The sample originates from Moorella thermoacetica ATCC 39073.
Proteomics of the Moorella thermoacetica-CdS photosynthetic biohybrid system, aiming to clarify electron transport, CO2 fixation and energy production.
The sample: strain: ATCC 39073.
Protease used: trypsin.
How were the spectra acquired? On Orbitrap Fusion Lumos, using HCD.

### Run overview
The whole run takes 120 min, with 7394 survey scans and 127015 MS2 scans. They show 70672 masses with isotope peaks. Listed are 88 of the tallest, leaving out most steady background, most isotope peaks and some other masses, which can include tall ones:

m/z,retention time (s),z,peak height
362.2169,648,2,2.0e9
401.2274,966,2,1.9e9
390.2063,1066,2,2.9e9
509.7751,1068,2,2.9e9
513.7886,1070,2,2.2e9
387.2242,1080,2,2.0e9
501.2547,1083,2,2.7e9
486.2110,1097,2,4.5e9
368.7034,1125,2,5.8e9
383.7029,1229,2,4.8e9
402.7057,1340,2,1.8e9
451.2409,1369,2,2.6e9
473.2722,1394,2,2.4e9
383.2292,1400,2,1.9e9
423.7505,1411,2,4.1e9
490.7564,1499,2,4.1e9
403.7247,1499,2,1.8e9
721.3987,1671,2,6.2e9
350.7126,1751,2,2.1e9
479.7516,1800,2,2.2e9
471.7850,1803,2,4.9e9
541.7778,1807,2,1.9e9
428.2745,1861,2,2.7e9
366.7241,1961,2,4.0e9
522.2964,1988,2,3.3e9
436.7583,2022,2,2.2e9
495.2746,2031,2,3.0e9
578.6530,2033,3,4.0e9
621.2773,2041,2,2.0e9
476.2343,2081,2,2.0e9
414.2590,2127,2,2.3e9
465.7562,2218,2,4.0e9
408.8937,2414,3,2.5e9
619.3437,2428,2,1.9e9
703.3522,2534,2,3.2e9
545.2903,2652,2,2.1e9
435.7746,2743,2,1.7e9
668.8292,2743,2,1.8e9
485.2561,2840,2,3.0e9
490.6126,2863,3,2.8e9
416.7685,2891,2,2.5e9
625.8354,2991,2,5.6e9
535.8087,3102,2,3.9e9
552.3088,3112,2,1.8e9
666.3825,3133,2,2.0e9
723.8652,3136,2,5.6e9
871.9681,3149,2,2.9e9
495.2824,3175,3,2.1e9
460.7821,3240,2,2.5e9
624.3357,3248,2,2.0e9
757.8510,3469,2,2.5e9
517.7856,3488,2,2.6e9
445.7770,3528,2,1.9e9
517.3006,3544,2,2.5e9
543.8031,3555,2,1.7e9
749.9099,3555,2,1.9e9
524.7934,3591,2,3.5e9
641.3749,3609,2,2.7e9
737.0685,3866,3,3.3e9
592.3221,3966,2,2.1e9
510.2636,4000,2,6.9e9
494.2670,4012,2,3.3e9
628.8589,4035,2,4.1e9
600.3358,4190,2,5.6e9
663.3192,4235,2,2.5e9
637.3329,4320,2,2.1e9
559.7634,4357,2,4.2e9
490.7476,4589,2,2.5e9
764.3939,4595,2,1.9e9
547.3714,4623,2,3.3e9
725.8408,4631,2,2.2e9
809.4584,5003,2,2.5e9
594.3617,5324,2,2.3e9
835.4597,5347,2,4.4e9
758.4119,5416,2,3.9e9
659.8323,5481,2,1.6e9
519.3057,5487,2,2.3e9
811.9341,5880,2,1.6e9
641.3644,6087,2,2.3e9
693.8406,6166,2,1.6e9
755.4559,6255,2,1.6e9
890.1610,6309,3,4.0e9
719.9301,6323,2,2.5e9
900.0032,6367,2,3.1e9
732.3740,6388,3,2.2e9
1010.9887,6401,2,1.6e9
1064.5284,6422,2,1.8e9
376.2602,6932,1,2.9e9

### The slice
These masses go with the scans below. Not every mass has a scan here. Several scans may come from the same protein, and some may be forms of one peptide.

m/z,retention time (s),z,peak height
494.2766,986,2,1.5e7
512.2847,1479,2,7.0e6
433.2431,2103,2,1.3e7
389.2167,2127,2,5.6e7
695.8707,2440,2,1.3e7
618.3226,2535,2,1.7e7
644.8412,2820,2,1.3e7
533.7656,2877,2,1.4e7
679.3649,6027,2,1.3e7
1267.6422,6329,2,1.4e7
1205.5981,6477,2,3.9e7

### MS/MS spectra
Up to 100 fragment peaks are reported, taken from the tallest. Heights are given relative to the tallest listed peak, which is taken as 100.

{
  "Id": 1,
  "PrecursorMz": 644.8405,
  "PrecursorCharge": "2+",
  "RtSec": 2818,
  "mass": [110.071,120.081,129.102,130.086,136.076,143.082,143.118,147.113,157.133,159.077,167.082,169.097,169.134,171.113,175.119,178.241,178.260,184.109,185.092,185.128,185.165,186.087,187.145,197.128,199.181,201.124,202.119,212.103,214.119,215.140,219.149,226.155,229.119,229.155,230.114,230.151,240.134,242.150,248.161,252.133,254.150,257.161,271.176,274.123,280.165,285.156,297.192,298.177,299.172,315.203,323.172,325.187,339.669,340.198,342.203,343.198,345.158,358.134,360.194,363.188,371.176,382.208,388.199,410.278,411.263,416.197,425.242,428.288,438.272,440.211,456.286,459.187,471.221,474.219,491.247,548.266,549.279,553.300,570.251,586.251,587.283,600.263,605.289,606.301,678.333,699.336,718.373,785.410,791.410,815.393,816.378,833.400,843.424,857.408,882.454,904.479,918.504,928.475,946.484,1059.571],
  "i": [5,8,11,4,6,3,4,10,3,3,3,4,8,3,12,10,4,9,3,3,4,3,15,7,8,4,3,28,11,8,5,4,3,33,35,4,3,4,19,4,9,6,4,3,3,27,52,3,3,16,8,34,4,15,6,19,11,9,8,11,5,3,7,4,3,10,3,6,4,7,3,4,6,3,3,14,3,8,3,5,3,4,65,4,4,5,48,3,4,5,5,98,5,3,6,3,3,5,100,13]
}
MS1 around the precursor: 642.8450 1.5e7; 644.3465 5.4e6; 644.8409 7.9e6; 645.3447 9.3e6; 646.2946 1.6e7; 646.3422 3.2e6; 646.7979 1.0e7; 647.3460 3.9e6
Fragment assignments:
129.102  y1-H2O
130.086  y1-NH3
143.118  int IG-CO
147.113  y1
159.077  int GT
171.113  int IG
186.087  int GQ
187.145  int TI-CO
197.128  int TI-H2O
201.124  int ID-CO
202.119  a3
212.103  b3-H2O
215.140  int TI
229.119  int ID
230.114  b3
230.151  y2-H2O
248.161  y2
315.203  a4
325.187  b4-H2O
342.203  int IID
343.198  b4
358.134  int GGQD
363.188  y3
428.288  a5
438.272  b5-H2O
456.286  b5
474.219  y4-NH3
491.247  y4
548.266  y5
553.300  b6-H2O
587.283  y6-H2O
605.289  y6
718.373  y7
815.393  y8-H2O
816.378  y8-NH3
833.400  y8
928.475  y9-H2O
946.484  y9
1059.571  y10
Peptide call: AGTIIDIGGQDTK
P(correct): 99%
From: CoA enzyme activase (Moth_1417, Q2RIK9)

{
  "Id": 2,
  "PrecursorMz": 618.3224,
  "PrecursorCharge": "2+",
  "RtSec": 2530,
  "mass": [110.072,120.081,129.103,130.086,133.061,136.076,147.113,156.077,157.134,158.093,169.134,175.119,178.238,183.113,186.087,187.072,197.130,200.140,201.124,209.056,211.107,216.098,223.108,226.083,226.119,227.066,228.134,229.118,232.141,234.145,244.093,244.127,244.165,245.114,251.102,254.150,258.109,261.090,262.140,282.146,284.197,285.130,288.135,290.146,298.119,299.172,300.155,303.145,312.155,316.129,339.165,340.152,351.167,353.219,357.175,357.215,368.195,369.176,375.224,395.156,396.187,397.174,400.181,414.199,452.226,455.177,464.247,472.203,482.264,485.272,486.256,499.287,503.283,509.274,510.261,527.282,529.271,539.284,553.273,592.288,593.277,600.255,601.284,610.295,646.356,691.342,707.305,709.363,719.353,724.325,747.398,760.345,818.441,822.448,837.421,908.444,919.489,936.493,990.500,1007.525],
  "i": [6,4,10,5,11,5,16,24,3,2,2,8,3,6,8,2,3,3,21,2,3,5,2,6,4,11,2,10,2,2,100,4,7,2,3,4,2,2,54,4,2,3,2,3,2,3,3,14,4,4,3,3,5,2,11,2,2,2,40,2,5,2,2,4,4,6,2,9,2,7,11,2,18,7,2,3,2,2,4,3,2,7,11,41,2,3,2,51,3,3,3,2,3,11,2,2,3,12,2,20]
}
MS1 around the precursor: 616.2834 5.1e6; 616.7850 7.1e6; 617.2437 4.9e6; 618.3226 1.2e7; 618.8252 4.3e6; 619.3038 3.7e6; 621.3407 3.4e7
Fragment assignments:
136.076  immonium Y
158.093  y1-NH3
175.119  y1
201.124  a2
211.107  b2-H2O
216.098  int GTG
229.118  b2
232.141  y2
282.146  b3-H2O
299.172  int ANI
300.155  b3
396.187  b4-H2O
397.174  b4-NH3
414.199  b4
452.226  y4
499.287  a5
509.274  b5-H2O
510.261  b5-NH3
527.282  b5
553.273  y5
592.288  y6-H2O
610.295  y6
709.363  y7
822.448  y8
936.493  y9
990.500  y10-NH3
1007.525  y10
Peptide call: EVANIVGTGYGR
P(correct): 99%
From: CoA enzyme activase (Moth_1417, Q2RIK9)

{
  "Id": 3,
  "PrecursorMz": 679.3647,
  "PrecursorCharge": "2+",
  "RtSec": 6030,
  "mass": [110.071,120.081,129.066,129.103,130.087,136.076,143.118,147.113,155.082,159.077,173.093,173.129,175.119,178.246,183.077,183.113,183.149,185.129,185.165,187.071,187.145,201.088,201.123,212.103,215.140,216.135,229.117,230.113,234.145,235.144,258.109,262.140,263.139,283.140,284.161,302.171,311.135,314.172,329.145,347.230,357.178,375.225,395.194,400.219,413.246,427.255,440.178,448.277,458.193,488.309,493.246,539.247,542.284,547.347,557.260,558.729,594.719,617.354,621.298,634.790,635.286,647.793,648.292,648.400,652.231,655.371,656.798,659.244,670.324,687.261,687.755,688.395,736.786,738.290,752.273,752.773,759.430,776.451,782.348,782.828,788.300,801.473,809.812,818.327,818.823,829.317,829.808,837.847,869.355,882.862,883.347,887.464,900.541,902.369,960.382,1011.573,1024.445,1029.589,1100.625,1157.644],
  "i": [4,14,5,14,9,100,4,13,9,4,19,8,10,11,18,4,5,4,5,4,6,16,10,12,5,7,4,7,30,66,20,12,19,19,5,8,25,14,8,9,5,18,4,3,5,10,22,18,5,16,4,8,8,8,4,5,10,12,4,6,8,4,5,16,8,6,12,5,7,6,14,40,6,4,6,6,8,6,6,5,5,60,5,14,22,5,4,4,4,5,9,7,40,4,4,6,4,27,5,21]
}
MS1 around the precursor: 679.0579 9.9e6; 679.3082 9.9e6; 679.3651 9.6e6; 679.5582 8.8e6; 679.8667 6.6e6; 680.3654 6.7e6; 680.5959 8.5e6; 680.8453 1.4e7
Fragment assignments:
129.103  y1-H2O
130.087  y1-NH3
147.113  y1
173.093  a2
183.077  b2-H2O
201.088  b2
230.113  a3
258.109  b3
262.140  y2
311.135  b4-H2O
314.172  int LAE
329.145  b4
357.178  int GAEV
375.225  y3
427.255  int LAEI
440.178  b5-H2O
458.193  b5
488.309  y4
539.247  b6-H2O
557.260  b6
617.354  y5
688.395  y6
801.473  y7
900.541  y8
1011.573  y9-H2O
1029.589  y9
1100.625  y10
1157.644  y11
Peptide call: EAGAEVLAEILDK
P(correct): 99%
From: CoA enzyme activase (Moth_1417, Q2RIK9)

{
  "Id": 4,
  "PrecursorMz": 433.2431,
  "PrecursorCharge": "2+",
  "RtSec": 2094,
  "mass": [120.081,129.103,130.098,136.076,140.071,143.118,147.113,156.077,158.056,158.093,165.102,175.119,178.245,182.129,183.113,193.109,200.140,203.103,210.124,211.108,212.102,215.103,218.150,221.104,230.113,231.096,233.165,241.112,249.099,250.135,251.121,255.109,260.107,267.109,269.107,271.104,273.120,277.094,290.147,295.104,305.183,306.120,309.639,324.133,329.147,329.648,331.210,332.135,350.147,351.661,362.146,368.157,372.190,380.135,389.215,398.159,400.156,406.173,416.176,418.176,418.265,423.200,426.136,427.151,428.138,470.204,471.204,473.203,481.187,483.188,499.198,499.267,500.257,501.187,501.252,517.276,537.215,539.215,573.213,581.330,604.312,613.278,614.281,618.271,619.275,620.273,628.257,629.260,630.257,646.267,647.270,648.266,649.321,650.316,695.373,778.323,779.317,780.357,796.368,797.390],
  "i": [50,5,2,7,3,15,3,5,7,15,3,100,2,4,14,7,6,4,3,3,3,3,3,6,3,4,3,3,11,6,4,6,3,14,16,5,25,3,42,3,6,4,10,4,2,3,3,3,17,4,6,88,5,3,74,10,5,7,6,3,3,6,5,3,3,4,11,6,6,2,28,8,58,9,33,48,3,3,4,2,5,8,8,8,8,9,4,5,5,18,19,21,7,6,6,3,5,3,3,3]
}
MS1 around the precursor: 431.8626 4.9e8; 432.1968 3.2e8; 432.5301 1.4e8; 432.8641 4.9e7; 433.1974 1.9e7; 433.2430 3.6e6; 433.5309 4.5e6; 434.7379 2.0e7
Fragment assignments:
129.103  y1-H2O
136.076  immonium Y
143.118  a2
147.113  y1
305.183  y3
418.265  y4
581.330  y5
695.373  y6
Peptide call: GINYLTGK
P(correct): 90%
From: CoA enzyme activase (Moth_1417, Q2RIK9)
Probable co-eluting peptide: TEHMFMQVDR (3+, m/z 431.86): y1 175.119, b2 231.096, y2 290.147, b3 368.157, y3 389.215, b4 499.198, y4 517.276, b5 646.267

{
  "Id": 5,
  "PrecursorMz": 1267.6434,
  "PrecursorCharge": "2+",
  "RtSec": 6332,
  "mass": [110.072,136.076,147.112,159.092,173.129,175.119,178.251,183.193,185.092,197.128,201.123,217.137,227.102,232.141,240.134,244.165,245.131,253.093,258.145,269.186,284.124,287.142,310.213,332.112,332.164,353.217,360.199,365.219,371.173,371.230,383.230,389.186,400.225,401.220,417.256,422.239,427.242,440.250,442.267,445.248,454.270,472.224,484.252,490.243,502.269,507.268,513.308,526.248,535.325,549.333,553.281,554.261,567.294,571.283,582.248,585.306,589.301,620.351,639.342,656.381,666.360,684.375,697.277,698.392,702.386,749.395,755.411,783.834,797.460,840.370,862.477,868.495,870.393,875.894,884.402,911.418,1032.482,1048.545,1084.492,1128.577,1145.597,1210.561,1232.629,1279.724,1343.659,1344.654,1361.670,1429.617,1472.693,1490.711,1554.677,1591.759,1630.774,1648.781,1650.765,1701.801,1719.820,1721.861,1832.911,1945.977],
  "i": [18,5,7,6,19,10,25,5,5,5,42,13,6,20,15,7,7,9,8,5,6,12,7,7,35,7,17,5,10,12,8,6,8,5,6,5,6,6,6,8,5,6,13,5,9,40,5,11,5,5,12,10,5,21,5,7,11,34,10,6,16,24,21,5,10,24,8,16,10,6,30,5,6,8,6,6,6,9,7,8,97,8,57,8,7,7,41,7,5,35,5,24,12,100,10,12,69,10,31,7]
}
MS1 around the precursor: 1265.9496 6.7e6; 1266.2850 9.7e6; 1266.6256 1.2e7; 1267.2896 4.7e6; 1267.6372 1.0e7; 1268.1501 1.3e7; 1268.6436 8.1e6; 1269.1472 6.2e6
Fragment assignments: -
Peptide call: unassigned

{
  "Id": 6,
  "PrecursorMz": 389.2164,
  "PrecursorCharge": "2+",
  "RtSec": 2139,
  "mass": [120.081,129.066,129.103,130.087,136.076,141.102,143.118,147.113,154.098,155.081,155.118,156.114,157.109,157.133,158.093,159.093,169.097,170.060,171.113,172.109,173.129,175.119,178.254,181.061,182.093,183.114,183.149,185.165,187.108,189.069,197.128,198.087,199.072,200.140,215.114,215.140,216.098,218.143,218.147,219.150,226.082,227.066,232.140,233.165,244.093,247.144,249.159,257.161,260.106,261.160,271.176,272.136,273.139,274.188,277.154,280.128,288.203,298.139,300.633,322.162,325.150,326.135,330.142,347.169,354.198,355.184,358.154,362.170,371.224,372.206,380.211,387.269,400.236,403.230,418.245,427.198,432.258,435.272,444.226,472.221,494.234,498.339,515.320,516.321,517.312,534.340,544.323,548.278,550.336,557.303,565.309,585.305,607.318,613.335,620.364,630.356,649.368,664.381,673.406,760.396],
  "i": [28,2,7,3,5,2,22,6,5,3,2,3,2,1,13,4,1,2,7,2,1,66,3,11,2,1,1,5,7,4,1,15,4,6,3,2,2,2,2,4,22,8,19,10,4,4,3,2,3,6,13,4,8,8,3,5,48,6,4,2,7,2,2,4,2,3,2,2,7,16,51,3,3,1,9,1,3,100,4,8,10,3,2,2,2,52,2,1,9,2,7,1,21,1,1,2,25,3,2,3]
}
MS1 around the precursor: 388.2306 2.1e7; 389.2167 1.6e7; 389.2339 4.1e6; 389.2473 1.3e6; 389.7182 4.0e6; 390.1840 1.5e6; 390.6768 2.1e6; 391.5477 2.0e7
Fragment assignments:
120.081  immonium F
143.118  a2
157.109  y1-H2O
158.093  y1-NH3
171.113  b2
175.119  y1
215.114  y2-NH3
232.140  y2
330.142  y3-NH3
347.169  y3
380.211  p-H2O²⁺
494.234  y4
585.305  b6-H2O
607.318  y5
Peptide call: AVLFDGR
P(correct): 98%
From: CoA enzyme activase (Moth_1417, Q2RIK9)

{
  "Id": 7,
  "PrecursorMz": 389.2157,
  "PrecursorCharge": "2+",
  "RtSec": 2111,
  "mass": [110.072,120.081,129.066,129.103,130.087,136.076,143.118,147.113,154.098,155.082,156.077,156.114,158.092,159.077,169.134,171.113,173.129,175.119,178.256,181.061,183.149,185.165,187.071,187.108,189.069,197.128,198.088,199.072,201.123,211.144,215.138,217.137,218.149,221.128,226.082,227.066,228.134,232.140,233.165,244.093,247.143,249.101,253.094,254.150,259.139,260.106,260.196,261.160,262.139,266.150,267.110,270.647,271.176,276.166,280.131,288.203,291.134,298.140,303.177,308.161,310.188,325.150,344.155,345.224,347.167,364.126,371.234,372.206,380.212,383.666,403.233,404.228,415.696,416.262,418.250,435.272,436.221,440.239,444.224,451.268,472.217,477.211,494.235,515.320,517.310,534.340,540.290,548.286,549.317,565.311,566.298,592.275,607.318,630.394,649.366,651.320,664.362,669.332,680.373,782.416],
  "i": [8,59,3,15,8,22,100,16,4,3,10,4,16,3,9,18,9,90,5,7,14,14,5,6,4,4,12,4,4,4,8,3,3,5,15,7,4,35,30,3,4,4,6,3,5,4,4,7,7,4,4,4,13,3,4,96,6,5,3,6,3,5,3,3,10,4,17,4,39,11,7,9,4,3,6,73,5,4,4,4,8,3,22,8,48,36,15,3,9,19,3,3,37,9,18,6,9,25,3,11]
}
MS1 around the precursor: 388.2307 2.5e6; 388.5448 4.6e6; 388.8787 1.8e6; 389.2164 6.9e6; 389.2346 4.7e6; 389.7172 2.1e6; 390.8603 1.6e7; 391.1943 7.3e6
The same precursor as scan 6 and at about the same time. The peaks in common include scan 6's b2, y1, y2, y3, y4 and y5.
Fragment assignments:
120.081  immonium F
143.118  a2
158.092  y1-NH3
171.113  b2
175.119  y1
232.140  y2
347.167  y3
380.212  p-H2O²⁺
477.211  y4-NH3
494.235  y4
607.318  y5
Peptide call: AVLFDGR
P(correct): 95%
From: CoA enzyme activase (Moth_1417, Q2RIK9)

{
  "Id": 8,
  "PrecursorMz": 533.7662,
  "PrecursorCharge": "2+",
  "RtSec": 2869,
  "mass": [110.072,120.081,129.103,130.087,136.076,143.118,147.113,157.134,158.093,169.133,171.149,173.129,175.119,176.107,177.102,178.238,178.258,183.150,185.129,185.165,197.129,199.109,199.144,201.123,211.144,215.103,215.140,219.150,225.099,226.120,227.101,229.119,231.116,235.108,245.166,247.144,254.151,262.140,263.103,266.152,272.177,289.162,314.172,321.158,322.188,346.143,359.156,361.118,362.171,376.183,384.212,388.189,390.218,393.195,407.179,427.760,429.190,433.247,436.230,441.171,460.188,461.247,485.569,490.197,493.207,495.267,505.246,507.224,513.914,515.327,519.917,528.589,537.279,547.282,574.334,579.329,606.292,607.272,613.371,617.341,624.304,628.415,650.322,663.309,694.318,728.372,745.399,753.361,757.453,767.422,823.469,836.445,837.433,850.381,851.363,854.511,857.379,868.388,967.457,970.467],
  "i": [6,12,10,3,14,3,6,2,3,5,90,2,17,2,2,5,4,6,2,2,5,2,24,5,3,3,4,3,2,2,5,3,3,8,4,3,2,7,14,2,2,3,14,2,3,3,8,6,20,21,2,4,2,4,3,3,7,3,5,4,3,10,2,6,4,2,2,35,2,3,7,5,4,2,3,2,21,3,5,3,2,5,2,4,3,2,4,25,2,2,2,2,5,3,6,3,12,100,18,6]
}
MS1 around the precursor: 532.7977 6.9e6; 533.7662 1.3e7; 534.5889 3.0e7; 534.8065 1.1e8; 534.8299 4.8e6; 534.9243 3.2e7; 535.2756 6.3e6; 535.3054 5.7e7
Fragment assignments:
120.081  immonium F
129.103  y1-H2O
130.087  y1-NH3
147.113  y1
171.149  a2
199.144  b2
215.103  int VD
219.150  int FV-CO
231.116  int VM
235.108  int DF-CO
247.144  int FV
262.140  y2
263.103  int DF
314.172  b3
359.156  y3-NH3
361.118  int MND
362.171  int VDF
376.183  y3
460.188  int VMND
490.197  y4-NH3
507.224  y4
606.292  y5
753.361  y6
850.381  y7-H2O
851.363  y7-NH3
868.388  y7
967.457  y8
Peptide call: VVDFVMNDK
P(correct): 99%
From: CoA enzyme activase (Moth_1417, Q2RIK9)
Probable co-eluting peptide: GTVHIALGDNSTFGGR (3+, m/z 534.61): y1 175.119, y3 289.162, y4 436.230, y5 537.279, b6 579.329

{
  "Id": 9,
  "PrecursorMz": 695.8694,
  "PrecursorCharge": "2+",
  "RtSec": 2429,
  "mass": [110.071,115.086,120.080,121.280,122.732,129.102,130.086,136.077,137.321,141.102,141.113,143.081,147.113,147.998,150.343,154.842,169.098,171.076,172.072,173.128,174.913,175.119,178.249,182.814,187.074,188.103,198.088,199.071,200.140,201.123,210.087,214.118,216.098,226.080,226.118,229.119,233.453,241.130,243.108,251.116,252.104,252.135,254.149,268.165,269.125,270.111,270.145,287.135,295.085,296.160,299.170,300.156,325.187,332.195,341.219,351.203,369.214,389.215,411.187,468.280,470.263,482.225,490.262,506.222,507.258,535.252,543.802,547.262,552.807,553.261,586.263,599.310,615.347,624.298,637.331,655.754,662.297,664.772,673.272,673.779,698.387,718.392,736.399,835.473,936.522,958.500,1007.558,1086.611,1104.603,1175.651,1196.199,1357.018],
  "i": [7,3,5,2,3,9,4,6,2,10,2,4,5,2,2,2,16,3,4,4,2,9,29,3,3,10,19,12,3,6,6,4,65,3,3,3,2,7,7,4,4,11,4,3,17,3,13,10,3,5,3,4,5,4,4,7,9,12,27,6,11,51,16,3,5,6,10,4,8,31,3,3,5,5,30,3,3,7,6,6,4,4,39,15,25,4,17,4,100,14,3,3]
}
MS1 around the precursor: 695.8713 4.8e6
Fragment assignments:
120.080  immonium F
129.102  y1-H2O
130.086  y1-NH3
141.102  int AP-CO
147.113  y1
169.098  int AP
172.072  int GGG
188.103  a2
198.088  b2-H2O
199.071  b2-NH3
200.140  y2-H2O
201.123  y2-NH3
216.098  b2
243.108  int GGGA
252.135  int TAP-H2O
269.125  b3-H2O
270.111  b3-NH3
270.145  int TAP
287.135  b3
332.195  y4
369.214  int PATV
389.215  y5
468.280  int PATVV
490.262  y6
543.802  y12-H2O²⁺
552.807  y12²⁺
615.347  int PATVVF
637.331  y7
718.392  y8-H2O
736.399  y8
835.473  y9
936.522  y10
1007.558  y11
1086.611  y12-H2O
1104.603  y12
1175.651  y13
Peptide call: NTAPATVVFTGGGAK
P(correct): 99%
From: CoA enzyme activase (Moth_1417, Q2RIK9)

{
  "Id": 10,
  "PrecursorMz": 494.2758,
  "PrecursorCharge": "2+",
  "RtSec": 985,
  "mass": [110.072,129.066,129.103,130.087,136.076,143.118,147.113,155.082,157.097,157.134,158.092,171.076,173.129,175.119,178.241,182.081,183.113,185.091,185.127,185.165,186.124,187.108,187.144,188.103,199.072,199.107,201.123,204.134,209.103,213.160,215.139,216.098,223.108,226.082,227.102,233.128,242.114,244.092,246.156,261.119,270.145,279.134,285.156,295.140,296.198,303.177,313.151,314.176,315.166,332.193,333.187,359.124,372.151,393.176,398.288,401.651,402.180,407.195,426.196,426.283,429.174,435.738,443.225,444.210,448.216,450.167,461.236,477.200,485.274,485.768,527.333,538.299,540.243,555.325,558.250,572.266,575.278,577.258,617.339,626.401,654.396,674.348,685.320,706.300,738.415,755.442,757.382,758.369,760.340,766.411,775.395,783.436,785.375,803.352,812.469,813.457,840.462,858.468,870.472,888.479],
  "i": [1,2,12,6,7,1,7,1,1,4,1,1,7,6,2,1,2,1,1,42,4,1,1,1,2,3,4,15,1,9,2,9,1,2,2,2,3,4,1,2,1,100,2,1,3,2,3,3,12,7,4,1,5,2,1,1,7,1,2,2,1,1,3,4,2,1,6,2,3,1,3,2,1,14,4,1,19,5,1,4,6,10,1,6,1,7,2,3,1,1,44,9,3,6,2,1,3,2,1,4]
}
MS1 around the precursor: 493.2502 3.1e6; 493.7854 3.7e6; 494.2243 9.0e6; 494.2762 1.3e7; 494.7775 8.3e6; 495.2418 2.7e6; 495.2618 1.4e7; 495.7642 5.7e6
Fragment assignments:
129.103  y1-H2O
130.087  y1-NH3
147.113  y1
173.129  int TV-CO
183.113  int TV-H2O
185.165  a2
186.124  y2-H2O
187.108  y2-NH3
187.144  int IT-CO
201.123  int TV
204.134  y2
213.160  b2
215.139  int IT
216.098  int NE-CO
226.082  int NE-H2O
244.092  int NE
279.134  y5-H2O²⁺
296.198  b3-H2O
315.166  y3-NH3
332.193  y3
372.151  int NEQ
429.174  int NEQG
435.738  y8-H2O²⁺
443.225  y4-H2O
444.210  y4-NH3
461.236  y4
485.274  p-H2O²⁺
485.768  p-NH3²⁺
558.250  y5-NH3
575.278  y5
674.348  y6
757.382  y7-H2O
758.369  y7-NH3
766.411  b7-H2O
775.395  y7
870.472  y8-H2O
888.479  y8
Peptide call: VITVNEQGK
P(correct): 99%
From: CoA enzyme activase (Moth_1417, Q2RIK9)
Probable co-eluting peptide: RVGIEVEGK (2+, m/z 493.79): b4 426.283, b5 555.325, b6 654.396, b7 783.436, b8 840.462

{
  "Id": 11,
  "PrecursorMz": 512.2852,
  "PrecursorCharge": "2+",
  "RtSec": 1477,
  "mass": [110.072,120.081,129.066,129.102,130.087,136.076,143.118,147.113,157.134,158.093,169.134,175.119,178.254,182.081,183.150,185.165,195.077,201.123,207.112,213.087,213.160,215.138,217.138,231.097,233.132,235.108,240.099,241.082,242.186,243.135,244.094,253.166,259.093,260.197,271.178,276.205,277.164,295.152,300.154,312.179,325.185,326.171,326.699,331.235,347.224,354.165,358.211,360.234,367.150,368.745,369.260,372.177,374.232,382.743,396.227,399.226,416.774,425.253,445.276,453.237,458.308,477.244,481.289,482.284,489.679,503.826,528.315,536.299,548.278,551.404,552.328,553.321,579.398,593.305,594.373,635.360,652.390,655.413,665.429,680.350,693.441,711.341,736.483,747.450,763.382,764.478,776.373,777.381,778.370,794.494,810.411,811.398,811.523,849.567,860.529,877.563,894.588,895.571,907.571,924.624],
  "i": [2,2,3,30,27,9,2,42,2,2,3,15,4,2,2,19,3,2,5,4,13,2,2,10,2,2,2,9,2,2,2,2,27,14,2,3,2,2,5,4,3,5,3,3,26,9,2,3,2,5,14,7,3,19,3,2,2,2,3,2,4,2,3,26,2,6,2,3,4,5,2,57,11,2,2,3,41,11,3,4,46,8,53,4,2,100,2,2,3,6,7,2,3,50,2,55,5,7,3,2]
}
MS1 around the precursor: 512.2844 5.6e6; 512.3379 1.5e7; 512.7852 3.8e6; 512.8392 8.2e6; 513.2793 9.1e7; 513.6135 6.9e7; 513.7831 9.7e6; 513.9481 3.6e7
Fragment assignments:
110.072  immonium H
158.093  y1-NH3
175.119  y1
231.097  a2
233.132  y4-NH3²⁺
241.082  b2-H2O
259.093  b2
277.164  y5²⁺
295.152  y2-NH3
312.179  y2
326.699  y6²⁺
354.165  b3-H2O
372.177  b3
453.237  b4-H2O
482.284  y4
536.299  y5-NH3
553.321  y5
635.360  y6-NH3
652.390  y6
Peptide call: EEIVAGLHR
P(correct): 99%
From: CoA enzyme activase (Moth_1417, Q2RIK9)
Probable co-eluting peptide: VLRPINALK (2+, m/z 512.34): y1 147.113, b2 213.160, y2 260.197, y3 331.235, b3 369.260, y4 445.276, b5 579.398, y6 655.413, b6 693.441, b7 764.478, b8 877.563

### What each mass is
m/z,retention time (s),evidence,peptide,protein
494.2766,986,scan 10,VITVNEQGK,CoA enzyme activase (Q2RIK9)
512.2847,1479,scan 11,EEIVAGLHR,CoA enzyme activase (Q2RIK9)
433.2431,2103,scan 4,GINYLTGK,CoA enzyme activase (Q2RIK9)
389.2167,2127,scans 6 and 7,AVLFDGR,CoA enzyme activase (Q2RIK9)
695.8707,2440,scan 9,NTAPATVVFTGGGAK,CoA enzyme activase (Q2RIK9)
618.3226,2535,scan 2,EVANIVGTGYGR,CoA enzyme activase (Q2RIK9)
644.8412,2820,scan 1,AGTIIDIGGQDTK,CoA enzyme activase (Q2RIK9)
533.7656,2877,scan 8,VVDFVMNDK,CoA enzyme activase (Q2RIK9)
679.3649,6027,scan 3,EAGAEVLAEILDK,CoA enzyme activase (Q2RIK9)
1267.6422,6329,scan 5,not assigned,-
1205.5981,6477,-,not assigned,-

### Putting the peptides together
- Scans 1, 2, 3, 4, 6, 7, 8, 9, 10 and 11: 9 peptides of CoA enzyme activase (Moth_1417, Q2RIK9). These scans cover residues 15-21, 36-48, 55-66, 85-123, 181-189 and 201-215 of its 260 residues.